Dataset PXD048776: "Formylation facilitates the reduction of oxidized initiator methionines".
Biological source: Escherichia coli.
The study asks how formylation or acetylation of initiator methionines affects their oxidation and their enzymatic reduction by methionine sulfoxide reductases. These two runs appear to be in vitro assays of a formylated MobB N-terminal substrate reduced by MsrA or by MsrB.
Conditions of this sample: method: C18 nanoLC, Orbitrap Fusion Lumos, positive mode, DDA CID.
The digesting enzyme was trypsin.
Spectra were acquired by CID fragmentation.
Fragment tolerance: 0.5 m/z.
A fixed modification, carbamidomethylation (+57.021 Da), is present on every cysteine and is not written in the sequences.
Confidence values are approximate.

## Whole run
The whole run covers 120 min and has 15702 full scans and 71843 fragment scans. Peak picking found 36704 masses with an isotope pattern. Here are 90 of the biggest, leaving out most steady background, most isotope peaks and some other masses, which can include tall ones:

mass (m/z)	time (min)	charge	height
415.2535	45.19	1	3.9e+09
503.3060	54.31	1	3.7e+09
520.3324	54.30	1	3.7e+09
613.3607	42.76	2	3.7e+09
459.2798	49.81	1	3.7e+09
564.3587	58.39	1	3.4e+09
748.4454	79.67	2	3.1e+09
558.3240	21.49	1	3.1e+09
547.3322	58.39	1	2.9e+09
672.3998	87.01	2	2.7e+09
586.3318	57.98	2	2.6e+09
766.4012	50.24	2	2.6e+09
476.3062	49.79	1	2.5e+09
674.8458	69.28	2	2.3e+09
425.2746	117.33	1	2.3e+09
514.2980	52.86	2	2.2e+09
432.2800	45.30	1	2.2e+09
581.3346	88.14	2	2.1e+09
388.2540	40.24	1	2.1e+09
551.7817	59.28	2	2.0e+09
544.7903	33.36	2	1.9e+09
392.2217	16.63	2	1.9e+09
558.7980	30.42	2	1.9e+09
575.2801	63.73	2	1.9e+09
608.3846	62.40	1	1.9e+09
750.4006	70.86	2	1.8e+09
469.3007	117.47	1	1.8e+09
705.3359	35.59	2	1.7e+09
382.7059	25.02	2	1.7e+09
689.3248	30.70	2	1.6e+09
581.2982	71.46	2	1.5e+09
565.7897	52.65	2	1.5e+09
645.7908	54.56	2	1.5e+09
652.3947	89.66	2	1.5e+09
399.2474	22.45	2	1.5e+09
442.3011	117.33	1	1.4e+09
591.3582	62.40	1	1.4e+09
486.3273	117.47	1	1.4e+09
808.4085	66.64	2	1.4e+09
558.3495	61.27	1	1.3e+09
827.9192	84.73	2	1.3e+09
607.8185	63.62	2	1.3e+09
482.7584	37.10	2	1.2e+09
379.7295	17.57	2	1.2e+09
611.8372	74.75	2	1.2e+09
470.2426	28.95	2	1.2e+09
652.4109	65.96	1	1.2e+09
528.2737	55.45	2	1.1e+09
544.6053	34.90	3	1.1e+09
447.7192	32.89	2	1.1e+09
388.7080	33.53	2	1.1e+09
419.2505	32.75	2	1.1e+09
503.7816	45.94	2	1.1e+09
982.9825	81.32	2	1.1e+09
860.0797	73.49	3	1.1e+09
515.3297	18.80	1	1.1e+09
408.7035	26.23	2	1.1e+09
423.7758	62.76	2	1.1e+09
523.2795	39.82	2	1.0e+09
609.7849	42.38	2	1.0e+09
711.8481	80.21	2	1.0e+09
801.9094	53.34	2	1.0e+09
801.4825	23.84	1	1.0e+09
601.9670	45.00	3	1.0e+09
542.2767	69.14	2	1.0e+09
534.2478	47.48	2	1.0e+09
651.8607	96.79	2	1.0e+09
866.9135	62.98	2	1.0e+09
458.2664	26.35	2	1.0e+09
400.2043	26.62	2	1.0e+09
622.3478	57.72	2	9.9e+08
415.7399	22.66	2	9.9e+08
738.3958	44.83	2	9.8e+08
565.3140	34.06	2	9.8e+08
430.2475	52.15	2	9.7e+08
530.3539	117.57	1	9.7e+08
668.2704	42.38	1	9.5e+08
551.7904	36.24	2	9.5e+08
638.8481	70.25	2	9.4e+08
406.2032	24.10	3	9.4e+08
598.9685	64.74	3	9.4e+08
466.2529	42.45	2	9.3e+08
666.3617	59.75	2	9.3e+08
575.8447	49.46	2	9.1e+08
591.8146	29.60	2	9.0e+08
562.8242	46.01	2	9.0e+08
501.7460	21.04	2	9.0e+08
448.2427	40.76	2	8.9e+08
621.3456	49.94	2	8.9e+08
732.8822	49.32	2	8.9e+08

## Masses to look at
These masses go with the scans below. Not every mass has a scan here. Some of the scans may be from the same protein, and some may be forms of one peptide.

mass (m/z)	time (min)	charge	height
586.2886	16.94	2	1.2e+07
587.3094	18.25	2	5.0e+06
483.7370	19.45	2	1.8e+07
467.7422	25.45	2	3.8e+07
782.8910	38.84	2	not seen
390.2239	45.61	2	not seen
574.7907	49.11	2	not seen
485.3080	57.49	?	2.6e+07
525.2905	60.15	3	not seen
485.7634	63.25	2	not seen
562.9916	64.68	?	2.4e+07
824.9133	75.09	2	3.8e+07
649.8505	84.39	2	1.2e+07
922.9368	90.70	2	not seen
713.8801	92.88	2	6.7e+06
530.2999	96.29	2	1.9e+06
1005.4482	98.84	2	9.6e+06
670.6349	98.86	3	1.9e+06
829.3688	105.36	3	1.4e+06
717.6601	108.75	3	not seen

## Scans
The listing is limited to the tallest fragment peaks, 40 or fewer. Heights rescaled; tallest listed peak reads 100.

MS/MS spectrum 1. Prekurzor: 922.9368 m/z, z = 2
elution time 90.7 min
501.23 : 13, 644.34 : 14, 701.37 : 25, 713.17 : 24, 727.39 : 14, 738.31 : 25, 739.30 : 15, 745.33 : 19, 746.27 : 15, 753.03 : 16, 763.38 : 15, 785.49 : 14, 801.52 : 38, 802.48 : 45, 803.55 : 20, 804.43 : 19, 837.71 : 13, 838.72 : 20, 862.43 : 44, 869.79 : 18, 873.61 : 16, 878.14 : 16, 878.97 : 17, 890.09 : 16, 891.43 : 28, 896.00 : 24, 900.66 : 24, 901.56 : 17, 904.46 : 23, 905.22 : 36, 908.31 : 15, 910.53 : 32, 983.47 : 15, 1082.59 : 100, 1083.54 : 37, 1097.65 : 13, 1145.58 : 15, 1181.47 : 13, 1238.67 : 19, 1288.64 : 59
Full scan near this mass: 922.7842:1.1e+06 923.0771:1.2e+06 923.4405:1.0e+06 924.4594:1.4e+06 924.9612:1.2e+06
Interpreted peaks: 862.43 is y7 | 1082.59 is y9 | 1181.47 is y10 | 1238.67 is y11 | 763.38 is b7 | 983.47 is b9 | 745.33 is b7-H2O | 802.48 is b8-H2O | 803.55 is b8-H2O 13C | 1083.54 is y9 13C
Peptide: EQFSDGVGYSWIDTLK
Chance of being right: 0.90
Lower-ranked matches: -

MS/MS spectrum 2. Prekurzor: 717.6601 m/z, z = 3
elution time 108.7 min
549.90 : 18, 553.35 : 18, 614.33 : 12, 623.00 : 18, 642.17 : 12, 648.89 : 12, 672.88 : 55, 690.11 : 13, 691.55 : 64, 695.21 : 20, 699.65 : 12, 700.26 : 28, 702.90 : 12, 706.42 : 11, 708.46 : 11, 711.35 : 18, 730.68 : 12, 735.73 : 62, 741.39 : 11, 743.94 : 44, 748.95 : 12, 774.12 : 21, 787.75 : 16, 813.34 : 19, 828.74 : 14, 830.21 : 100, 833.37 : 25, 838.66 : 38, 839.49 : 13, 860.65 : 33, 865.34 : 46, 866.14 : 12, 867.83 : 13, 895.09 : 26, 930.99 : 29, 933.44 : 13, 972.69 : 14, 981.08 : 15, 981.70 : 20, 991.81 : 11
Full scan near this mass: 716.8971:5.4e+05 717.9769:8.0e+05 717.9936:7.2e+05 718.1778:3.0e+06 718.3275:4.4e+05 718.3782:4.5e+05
Interpreted peaks: 867.83 is y15²⁺ | 933.44 is b7 | 553.35 is b9²⁺
Peptide: MRECNNQATQQSLKGDDR
Chance of being right: 0.90
Lower-ranked matches: -

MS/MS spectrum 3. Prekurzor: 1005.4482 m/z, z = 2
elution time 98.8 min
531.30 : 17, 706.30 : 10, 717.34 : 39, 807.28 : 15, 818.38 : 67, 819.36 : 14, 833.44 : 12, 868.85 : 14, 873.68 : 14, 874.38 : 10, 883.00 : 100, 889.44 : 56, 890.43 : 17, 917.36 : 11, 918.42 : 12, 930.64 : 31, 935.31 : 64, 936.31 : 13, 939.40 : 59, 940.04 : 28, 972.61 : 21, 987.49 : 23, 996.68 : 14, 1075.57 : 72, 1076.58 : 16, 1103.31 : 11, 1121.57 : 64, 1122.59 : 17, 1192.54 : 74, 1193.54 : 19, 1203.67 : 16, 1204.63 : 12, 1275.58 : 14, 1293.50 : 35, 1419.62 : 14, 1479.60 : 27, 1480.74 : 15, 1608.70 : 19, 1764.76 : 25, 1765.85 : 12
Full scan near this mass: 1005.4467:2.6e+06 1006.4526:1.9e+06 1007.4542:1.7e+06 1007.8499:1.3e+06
Interpreted peaks: 531.30 is y5 | 717.34 is y6 | 818.38 is y7 | 889.44 is y8 | 1075.57 is y9 | 1203.67 is y10 | 1419.62 is y12 | 706.30 is b6 | 807.28 is b7 | 935.31 is b8 | 1121.57 is b9 | 1192.54 is b10 | 1293.50 is b11 | 1479.60 is b12 | 1608.70 is b13 | 1764.76 is b15 | 917.36 is b8-H2O | 918.42 is b8-NH3 | 1275.58 is b11-H2O | 996.68 is p-H2O²⁺ | 819.36 is y7 13C | 890.43 is y8 13C | 936.31 is b8 13C | 1076.58 is y9 13C | 1122.59 is b9 13C | 1193.54 is b10 13C | 1204.63 is y10 13C | 1480.74 is b12 13C | 1765.85 is b15 13C
Peptide: M(+15.99)NIDTDTQWATWEGVLN
Chance of being right: 0.99
Lower-ranked matches: -

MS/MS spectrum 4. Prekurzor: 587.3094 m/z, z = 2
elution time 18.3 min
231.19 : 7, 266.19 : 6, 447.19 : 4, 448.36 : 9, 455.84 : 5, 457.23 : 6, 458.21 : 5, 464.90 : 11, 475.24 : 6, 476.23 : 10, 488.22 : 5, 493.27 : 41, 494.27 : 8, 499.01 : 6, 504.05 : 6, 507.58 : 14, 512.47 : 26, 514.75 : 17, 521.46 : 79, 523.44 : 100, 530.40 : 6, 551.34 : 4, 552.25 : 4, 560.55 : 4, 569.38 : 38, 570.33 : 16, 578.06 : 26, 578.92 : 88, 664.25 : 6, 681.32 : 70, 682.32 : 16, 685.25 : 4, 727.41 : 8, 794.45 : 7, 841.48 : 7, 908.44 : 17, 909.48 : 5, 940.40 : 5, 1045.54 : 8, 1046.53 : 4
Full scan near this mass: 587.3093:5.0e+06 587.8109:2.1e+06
Interpreted peaks: 447.19 is y4 | 681.32 is y6 | 794.45 is y7 | 908.44 is y8 | 1045.54 is y9 | 523.44 is y9²⁺ | 266.19 is b2 | 493.27 is b4 | 727.41 is b6 | 841.48 is b7 | 464.90 is b8²⁺ | 521.46 is b9²⁺ | 664.25 is y6-NH3 | 475.24 is b4-H2O | 476.23 is b4-NH3 | 512.47 is b9-H2O²⁺ | 514.75 is y9-H2O²⁺ or y9-NH3²⁺ | 578.06 is p-H2O²⁺ | 494.27 is b4 13C | 682.32 is y6 13C | 909.48 is y8 13C | 1046.53 is y9 13C
Peptide: KHNLPHNSLN
Chance of being right: 0.99
Lower-ranked matches: -

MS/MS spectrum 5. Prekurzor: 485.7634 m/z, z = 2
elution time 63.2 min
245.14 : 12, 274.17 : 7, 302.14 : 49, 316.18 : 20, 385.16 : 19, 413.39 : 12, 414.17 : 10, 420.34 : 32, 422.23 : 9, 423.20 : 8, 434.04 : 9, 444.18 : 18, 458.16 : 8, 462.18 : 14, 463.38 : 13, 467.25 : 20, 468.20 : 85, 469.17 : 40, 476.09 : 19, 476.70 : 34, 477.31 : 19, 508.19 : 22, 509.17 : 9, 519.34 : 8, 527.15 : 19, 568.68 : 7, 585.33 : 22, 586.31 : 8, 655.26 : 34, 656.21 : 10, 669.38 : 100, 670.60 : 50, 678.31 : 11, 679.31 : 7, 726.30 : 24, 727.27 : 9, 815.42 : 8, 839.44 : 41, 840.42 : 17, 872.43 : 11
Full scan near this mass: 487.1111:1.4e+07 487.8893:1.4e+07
Interpreted peaks: 245.14 is y2 | 316.18 is y3 | 444.18 is y5 | 669.38 is y7 | 302.14 is b3 | 527.15 is b5 | 655.26 is b7 | 726.30 is b8 | 839.44 is b9 | 274.17 is a3 | 476.70 is p-H2O²⁺ | 656.21 is b7 13C | 727.27 is b8 13C | 840.42 is b9 13C
Peptide: SDVPQGAAIL
Chance of being right: 0.99
Lower-ranked matches: -

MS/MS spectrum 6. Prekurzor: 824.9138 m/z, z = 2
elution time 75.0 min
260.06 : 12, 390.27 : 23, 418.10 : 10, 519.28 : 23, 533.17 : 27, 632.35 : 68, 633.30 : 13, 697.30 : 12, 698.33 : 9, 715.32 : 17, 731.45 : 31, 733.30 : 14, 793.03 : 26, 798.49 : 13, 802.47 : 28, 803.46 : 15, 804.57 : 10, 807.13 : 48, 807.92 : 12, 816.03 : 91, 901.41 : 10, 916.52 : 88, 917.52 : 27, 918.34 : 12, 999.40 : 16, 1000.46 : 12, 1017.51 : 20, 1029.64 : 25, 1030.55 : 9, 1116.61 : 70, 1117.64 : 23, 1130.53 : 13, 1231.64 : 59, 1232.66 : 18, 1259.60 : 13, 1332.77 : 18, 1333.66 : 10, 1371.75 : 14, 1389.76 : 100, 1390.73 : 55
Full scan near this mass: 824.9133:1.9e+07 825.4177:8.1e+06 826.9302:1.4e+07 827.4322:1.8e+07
Interpreted peaks: 390.27 is y4 | 519.28 is y5 | 632.35 is y6 | 731.45 is y7 | 802.47 is y8 | 916.52 is y9 | 1029.64 is y10 | 1116.61 is y11 | 1231.64 is y12 | 1332.77 is y13 | 1389.76 is y14 | 260.06 is b2 | 418.10 is b4 | 533.17 is b5 | 733.30 is b7 | 1017.51 is b10 | 1130.53 is b11 | 1259.60 is b12 | 1371.75 is y14-H2O | 715.32 is b7-H2O | 901.41 is b9-NH3 | 999.40 is b10-H2O | 816.03 is p-H2O²⁺ | 633.30 is y6 13C | 803.46 is y8 13C | 917.52 is y9 13C | 1030.55 is y10 13C | 1117.64 is y11 13C | 1232.66 is y12 13C | 1333.66 is y13 13C | 1390.73 is y14 13C
Peptide: CVGTDSINAVLETAAK
Chance of being right: 0.99
Lower-ranked matches: -

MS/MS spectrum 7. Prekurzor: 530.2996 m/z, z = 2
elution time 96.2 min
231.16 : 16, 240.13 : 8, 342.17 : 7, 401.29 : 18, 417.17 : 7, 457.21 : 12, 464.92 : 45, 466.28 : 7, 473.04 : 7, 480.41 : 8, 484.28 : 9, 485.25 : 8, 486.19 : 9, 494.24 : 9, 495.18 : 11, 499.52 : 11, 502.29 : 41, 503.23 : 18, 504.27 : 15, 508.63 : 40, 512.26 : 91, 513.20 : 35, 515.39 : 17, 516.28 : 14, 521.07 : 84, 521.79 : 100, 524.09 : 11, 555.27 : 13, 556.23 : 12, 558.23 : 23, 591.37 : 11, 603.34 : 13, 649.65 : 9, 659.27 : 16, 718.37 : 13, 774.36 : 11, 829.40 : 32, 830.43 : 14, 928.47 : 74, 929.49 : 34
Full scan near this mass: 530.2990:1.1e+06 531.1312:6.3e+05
Interpreted peaks: 231.16 is y2 | 401.29 is y4 | 502.29 is y5 | 603.34 is y6 | 718.37 is y7 | 342.17 is b3 | 457.21 is b4 | 558.23 is b5 | 659.27 is b6 | 829.40 is b8 | 928.47 is b9 | 484.28 is y5-H2O | 521.07 is p-H2O²⁺ | 503.23 is y5 13C | 830.43 is b8 13C | 929.49 is b9 13C
Peptide: LDIDTTGLVL
Chance of being right: 0.99
Lower-ranked matches: -

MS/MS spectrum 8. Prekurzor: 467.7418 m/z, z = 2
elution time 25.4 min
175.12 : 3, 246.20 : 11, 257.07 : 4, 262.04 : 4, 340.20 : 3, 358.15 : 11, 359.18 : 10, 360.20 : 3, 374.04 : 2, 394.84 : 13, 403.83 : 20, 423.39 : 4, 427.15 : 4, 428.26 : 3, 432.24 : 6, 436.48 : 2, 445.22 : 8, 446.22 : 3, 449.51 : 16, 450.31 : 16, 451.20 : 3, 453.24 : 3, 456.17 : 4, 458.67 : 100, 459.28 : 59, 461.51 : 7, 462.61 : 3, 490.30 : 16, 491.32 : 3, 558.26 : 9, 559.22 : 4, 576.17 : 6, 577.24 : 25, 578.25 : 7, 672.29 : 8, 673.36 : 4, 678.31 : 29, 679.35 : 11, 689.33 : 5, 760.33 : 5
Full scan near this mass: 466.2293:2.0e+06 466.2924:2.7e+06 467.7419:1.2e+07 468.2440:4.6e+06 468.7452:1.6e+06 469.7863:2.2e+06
Interpreted peaks: 175.12 is y1 | 246.20 is y2 | 359.18 is y3 | 490.30 is y4 | 577.24 is y5 | 678.31 is y6 | 403.83 is y7²⁺ | 432.24 is y8²⁺ | 257.07 is b3 | 358.15 is b4 | 445.22 is b5 | 576.17 is b6 | 689.33 is b7 | 760.33 is b8 | 394.84 is y7-H2O²⁺ | 340.20 is b4-H2O | 427.15 is b5-H2O | 558.26 is b6-H2O | 672.29 is b7-NH3 | 458.67 is p-H2O²⁺ | 360.20 is y3 13C | 491.32 is y4 13C | 578.25 is y5 13C | 673.36 is b7-NH3 13C | 679.35 is y6 13C
Peptide: AGQTSMIAR
Chance of being right: 0.99
Lower-ranked matches: -

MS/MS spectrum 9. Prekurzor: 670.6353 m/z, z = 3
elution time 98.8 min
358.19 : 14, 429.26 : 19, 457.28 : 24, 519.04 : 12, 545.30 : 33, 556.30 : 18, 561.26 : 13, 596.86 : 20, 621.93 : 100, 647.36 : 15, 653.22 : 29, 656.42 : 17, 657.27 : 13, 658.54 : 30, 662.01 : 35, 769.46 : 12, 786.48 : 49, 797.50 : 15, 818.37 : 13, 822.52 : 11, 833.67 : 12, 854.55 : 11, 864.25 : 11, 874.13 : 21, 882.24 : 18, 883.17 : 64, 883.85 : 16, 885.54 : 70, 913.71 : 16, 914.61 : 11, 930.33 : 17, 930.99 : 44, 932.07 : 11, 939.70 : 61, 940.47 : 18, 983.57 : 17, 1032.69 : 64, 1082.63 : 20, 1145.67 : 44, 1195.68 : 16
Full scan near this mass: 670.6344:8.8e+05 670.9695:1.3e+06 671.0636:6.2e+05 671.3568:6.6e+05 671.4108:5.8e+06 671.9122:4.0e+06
Interpreted peaks: 818.37 is y7 | 561.26 is b9²⁺ | 596.86 is b10²⁺ | 647.36 is b11²⁺ | 833.67 is b14²⁺ | 883.17 is b15²⁺ | 939.70 is b16²⁺ | 358.19 is b3-NH3 | 874.13 is b15-H2O²⁺
Peptide: M(+15.99)NIDTDTQWATWEGVLN
Chance of being right: 0.60
Lower-ranked matches: -

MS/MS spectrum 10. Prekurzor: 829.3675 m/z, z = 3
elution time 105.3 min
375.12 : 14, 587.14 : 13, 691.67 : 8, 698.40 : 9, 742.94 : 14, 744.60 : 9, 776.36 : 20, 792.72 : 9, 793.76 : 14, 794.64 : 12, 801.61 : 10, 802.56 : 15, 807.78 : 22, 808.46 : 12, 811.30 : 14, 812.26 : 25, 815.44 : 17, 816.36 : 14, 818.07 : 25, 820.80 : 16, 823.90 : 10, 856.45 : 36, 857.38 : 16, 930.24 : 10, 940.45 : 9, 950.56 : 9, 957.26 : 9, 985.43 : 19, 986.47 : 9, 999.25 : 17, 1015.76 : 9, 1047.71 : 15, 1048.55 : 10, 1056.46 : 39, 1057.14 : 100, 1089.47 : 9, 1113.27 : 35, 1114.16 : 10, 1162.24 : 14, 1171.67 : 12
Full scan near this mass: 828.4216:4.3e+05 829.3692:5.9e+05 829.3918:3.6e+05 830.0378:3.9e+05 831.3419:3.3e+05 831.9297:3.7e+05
Interpreted peaks: 587.14 is y4 | 856.45 is y7 | 985.43 is y8 | 1171.67 is y9 | 999.25 is y16²⁺ | 1056.46 is y17²⁺ | 1113.27 is y18²⁺ | 375.12 is b3 | 957.26 is b8 | 950.56 is b16²⁺ | 1089.47 is b18²⁺ | 811.30 is b7-H2O | 812.26 is b7-NH3 | 857.38 is y7 13C | 986.47 is y8 13C
Peptide: M(+15.99)NIDTDTQWATWEGVLNYYK + a sodium ion in place of a proton (+21.982 Da) (site open)
Chance of being right: 0.40
Lower-ranked matches: -

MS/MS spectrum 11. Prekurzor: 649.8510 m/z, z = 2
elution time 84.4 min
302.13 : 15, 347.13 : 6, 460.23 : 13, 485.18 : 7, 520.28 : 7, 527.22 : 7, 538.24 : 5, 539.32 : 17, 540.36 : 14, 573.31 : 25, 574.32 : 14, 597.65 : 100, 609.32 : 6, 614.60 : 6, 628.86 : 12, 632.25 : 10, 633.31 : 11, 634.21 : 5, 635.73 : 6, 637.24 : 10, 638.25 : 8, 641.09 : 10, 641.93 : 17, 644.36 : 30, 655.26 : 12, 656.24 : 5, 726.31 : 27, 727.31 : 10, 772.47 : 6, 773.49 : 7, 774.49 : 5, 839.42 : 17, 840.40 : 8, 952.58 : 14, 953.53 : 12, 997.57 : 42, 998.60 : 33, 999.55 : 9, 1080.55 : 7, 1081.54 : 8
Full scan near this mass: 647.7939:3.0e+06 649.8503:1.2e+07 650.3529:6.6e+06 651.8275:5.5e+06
Compared with scan 5, the neutral mass is about 328.18 Da heavier. The peaks in common include that scan's b3, b5, b7, b8 and b9. Moved by the same mass: that scan's y2 to 573.31 (y6 here), y3 to 644.36 (y7 here), y5 to 772.47 (y9 here), y7 to 997.57 (y11 here).
Interpreted peaks: 347.13 is y4 | 460.23 is y5 | 573.31 is y6 | 644.36 is y7 | 772.47 is y9 | 997.57 is y11 | 302.13 is b3 | 527.22 is b5 | 655.26 is b7 | 726.31 is b8 | 839.42 is b9 | 952.58 is b10 | 1080.55 is b12 | 637.24 is b7-H2O | 641.09 is p-H2O²⁺ | 656.24 is b7 13C | 727.31 is b8 13C | 840.40 is b9 13C | 998.60 is y11 13C
Peptide: SDVPQGAAILGAIS
Chance of being right: 0.99
Lower-ranked matches: -

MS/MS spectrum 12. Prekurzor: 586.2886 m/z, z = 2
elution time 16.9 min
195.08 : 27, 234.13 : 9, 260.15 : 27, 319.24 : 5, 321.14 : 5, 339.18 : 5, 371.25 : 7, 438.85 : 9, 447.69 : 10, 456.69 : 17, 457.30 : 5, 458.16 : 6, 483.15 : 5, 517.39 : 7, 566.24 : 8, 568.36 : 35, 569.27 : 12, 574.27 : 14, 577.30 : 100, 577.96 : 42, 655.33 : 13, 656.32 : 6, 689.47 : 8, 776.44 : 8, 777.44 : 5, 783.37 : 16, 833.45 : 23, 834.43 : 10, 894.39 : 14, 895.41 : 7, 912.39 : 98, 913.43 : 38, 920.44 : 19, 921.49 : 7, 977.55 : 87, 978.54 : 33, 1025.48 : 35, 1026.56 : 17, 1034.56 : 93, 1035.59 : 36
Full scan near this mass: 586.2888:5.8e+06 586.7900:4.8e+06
Interpreted peaks: 260.15 is y2 | 517.39 is y4 | 689.47 is y6 | 776.44 is y7 | 833.45 is y8 | 920.44 is y9 | 977.55 is y10 | 1034.56 is y11 | 195.08 is b2 | 339.18 is b4 | 483.15 is b6 | 655.33 is b8 | 783.37 is b9 | 912.39 is b10 | 456.69 is b10²⁺ | 1025.48 is b11 | 371.25 is y3-H2O | 234.13 is b3-H2O | 321.14 is b4-H2O | 566.24 is b7-H2O | 894.39 is b10-H2O | 577.30 is p-H2O²⁺ | 656.32 is b8 13C | 777.44 is y7 13C | 834.43 is y8 13C | 913.43 is b10 13C | 921.49 is y9 13C | 978.54 is y10 13C | 1026.56 is b11 13C | 1035.59 is y11 13C
Peptide: HGGSGSTAQEIK
Chance of being right: 0.99
Lower-ranked matches: -

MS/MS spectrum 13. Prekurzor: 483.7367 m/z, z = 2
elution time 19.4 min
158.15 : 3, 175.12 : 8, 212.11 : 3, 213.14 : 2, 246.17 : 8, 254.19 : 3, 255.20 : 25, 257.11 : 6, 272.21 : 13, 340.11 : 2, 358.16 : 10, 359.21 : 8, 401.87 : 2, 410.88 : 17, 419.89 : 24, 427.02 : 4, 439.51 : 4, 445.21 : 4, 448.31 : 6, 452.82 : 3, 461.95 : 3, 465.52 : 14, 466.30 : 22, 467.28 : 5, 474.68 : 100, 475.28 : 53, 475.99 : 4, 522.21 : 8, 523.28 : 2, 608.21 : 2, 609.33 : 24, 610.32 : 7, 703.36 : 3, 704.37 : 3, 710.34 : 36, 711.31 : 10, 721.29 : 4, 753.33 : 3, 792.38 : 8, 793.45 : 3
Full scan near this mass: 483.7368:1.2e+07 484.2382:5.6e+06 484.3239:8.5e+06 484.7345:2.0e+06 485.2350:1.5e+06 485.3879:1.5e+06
Against scan 8, the neutral mass is about 31.99 Da heavier. The peaks in common include that scan's b3, b4, b5, y1, y2 and y3. Moved by the same mass: that scan's b6 to 608.21, b7 to 721.29, b8 to 792.38, y4 to 522.21, y5 to 609.33.
Interpreted peaks: 175.12 is y1 | 246.17 is y2 | 359.21 is y3 | 522.21 is y4 | 609.33 is y5 | 710.34 is y6 | 419.89 is y7²⁺ | 448.31 is y8²⁺ | 257.11 is b3 | 358.16 is b4 | 445.21 is b5 | 608.21 is b6 | 721.29 is b7 | 792.38 is b8 | 158.15 is y1-NH3 | 410.88 is y7-H2O²⁺ | 340.11 is b4-H2O | 703.36 is b7-H2O | 474.68 is p-H2O²⁺ | 523.28 is y4 13C | 610.32 is y5 13C | 711.31 is y6 13C | 793.45 is b8 13C
Peptide: AGQTSM(+31.99)IAR
Chance of being right: 0.90
Lower-ranked matches: -

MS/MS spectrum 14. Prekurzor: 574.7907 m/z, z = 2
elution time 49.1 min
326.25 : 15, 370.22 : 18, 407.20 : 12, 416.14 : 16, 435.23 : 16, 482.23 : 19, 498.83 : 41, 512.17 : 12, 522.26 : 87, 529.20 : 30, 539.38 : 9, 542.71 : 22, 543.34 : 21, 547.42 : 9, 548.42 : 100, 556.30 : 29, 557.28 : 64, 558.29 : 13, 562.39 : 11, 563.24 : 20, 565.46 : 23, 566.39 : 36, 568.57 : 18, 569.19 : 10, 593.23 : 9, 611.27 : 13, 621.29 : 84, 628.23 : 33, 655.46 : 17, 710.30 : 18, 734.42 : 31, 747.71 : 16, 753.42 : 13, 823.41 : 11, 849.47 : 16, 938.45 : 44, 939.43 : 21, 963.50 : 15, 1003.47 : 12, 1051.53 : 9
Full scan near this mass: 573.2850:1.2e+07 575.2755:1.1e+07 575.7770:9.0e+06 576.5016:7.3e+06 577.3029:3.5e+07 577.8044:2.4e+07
Interpreted peaks: 435.23 is y3 | 563.24 is y4 | 710.30 is y5 | 823.41 is y6 | 938.45 is y7 | 1051.53 is y8 | 326.25 is b3 | 939.43 is y7 13C
Peptide: PLDLM(+15.99)QPYR
Chance of being right: 0.99
Lower-ranked matches: -

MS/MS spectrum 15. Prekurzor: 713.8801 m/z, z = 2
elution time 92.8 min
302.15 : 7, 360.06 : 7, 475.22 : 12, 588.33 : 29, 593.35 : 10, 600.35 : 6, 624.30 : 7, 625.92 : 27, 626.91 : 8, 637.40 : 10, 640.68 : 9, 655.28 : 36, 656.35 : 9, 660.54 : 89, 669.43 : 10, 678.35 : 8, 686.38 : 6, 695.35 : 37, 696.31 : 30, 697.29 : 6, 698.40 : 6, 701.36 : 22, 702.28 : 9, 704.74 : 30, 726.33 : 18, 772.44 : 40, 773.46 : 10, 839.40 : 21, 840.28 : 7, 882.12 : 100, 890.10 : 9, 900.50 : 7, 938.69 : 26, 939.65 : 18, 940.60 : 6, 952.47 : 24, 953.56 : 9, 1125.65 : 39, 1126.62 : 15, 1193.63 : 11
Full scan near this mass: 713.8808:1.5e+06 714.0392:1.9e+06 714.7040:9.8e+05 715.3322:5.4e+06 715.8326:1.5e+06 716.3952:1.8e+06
Relative to scan 11, the neutral mass is about 128.06 Da heavier. The peaks in common include that scan's b3, b7, b8, b9 and b10. Shifted by that mass: that scan's y4 to 475.22 (y6 here), y5 to 588.33 (y7 here), y6 to 701.36 (y8 here), y7 to 772.44 (y9 here), y9 to 900.50 (y11 here).
Interpreted peaks: 475.22 is y6 | 588.33 is y7 | 701.36 is y8 | 772.44 is y9 | 900.50 is y11 | 1125.65 is y13 | 302.15 is b3 | 655.28 is b7 | 726.33 is b8 | 839.40 is b9 | 952.47 is b10 | 1193.63 is b13 | 637.40 is b7-H2O | 704.74 is p-H2O²⁺ | 656.35 is b7 13C | 702.28 is y8 13C | 773.46 is y9 13C | 840.28 is b9 13C | 953.56 is b10 13C | 1126.62 is y13 13C
Peptide: SDVPQGAAILGAISGA
Chance of being right: 0.90
Lower-ranked matches: -

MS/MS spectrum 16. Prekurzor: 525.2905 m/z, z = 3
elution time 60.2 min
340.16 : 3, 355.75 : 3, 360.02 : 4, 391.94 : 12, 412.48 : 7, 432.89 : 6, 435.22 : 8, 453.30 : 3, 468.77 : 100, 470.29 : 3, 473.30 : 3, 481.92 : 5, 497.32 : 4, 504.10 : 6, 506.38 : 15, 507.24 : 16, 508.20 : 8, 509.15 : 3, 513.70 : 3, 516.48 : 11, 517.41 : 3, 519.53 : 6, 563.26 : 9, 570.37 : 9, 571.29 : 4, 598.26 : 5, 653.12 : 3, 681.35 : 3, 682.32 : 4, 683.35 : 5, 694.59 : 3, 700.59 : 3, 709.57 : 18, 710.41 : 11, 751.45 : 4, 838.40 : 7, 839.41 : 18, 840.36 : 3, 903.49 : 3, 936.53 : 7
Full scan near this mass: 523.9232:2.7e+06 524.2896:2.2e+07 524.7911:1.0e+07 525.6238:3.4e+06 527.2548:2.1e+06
Against scan 14, this peptide measures about 425.28 Da heavier. The peaks in common include scan 14's y3 and y4. Shifted by that mass: that scan's b3 to 751.45 (b7 here).
Interpreted peaks: 435.22 is y3 | 563.26 is y4 | 412.48 is y6²⁺ | 653.12 is y10²⁺ | 709.57 is y11²⁺ | 751.45 is b7 | 432.89 is b8²⁺ | 570.37 is b10²⁺
Peptide: GVLRPLDLM(+15.99)QPYR
Chance of being right: 0.99
Lower-ranked matches: -

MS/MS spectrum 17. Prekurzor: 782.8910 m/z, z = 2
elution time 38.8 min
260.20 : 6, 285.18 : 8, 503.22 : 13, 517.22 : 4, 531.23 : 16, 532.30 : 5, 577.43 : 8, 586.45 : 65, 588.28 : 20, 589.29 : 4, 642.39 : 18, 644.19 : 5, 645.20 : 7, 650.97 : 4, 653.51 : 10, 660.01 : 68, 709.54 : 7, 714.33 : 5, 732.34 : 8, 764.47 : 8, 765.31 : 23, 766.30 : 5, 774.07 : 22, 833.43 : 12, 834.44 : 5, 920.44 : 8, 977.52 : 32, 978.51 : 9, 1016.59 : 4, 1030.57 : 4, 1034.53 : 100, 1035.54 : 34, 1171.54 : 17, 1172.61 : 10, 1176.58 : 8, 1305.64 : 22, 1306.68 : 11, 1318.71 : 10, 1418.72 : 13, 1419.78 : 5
Against scan 12, the neutral mass is about 393.20 Da heavier. Shared peaks include that scan's y2, y4, y8, y9, y10 and y11. Shifted by that mass, divided by the ion's charge: scan 12's b4 to 732.34 (b7 here), b9 to 1176.58 (b12 here), b10 to 1305.64 (b13 here), b10²⁺ to 653.51 (b13²⁺ here), b11 to 1418.72 (b14 here).
Interpreted peaks: 260.20 is y2 | 517.22 is y4 | 833.43 is y8 | 920.44 is y9 | 977.52 is y10 | 1034.53 is y11 | 1171.54 is y12 | 586.45 is y12²⁺ | 1318.71 is y13 | 660.01 is y13²⁺ | 709.54 is y14²⁺ | 531.23 is b4 | 645.20 is b6 | 732.34 is b7 | 1176.58 is b12 | 1305.64 is b13 | 653.51 is b13²⁺ | 1418.72 is b14 | 1016.59 is y11-H2O | 577.43 is y12-H2O²⁺ | 650.97 is y13-H2O²⁺ | 714.33 is b7-H2O | 1030.57 is b11-H2O | 503.22 is a4 | 588.28 is b5 or y5 | 774.07 is p-H2O²⁺ | 532.30 is b4 13C | 834.44 is y8 13C | 978.51 is y10 13C | 1035.54 is y11 13C | 1172.61 is y12 13C | 1306.68 is b13 13C | 1419.78 is b14 13C
Peptide: FVFHGGSGSTAQEIK
Chance of being right: 0.99
Lower-ranked matches: -

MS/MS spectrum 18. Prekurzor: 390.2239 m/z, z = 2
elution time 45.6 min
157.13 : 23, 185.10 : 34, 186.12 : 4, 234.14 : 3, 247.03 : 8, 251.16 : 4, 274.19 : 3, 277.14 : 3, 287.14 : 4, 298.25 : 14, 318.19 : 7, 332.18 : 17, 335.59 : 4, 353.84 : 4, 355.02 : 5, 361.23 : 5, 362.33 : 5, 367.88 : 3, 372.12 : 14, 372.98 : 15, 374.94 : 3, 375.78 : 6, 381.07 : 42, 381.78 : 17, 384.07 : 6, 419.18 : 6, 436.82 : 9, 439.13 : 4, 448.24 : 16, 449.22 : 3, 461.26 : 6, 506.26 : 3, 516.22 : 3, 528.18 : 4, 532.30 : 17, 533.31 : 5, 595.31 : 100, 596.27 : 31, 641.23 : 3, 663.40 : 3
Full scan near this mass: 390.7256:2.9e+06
Interpreted peaks: 274.19 is y2 | 361.23 is y3 | 448.24 is y4 | 595.31 is y5 | 298.25 is y5²⁺ | 185.10 is b2 | 332.18 is b3 | 419.18 is b4 | 506.26 is b5 | 157.13 is a2 or y1-H2O | 381.07 is p-H2O²⁺ | 449.22 is y4 13C | 596.27 is y5 13C
Peptide: ALFSSVR
Chance of being right: 0.99
Lower-ranked matches: -

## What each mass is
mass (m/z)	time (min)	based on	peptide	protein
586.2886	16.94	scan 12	HGGSGSTAQEIK	fbaA
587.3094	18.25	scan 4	KHNLPHNSLN	fbaA
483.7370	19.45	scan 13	AGQTSM(+31.99)IAR	fbaA
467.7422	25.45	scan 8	AGQTSMIAR	fbaA
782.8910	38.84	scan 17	FVFHGGSGSTAQEIK	fbaA
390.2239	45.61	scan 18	ALFSSVR	ynhG
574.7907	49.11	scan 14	PLDLM(+15.99)QPYR	yaaA
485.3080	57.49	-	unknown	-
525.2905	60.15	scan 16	GVLRPLDLM(+15.99)QPYR	yaaA
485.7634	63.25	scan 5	SDVPQGAAIL	fbaA
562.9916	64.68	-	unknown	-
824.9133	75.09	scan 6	CVGTDSINAVLETAAK	fbaA
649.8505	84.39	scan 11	SDVPQGAAILGAIS	fbaA
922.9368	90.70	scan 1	EQFSDGVGYSWIDTLK	asnB
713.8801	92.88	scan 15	SDVPQGAAILGAISGA	fbaA
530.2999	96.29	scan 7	LDIDTTGLVL	rsuA
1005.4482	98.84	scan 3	M(+15.99)NIDTDTQWATWEGVLN	fbaA
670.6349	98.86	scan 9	M(+15.99)NIDTDTQWATWEGVLN (uncertain)	fbaA, if the peptide is right
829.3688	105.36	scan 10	M(+15.99)NIDTDTQWATWEGVLNYYK plus a sodium ion in place of a proton (+21.982 Da), site not determined (only a guess)	fbaA, if the peptide is right
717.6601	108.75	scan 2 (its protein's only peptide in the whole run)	MRECNNQATQQSLKGDDR	psiF (rests on one peptide)

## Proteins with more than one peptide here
- Scans 3, 4, 5, 6, 8, 11, 12, 13, 15 and 17: 9 peptides of Fructose-bisphosphate aldolase class 2 (fbaA, P0AB72). These scans cover residues 37-52, 76-91, 252-276, 286-302 and 337-345 of its 359 residues. Scans 9 and 10 may belong here too.
- Scans 14 and 16: 2 peptides of UPF0246 protein YaaA (yaaA, Q8XA76). These scans cover residues 116-128 of its 258 residues.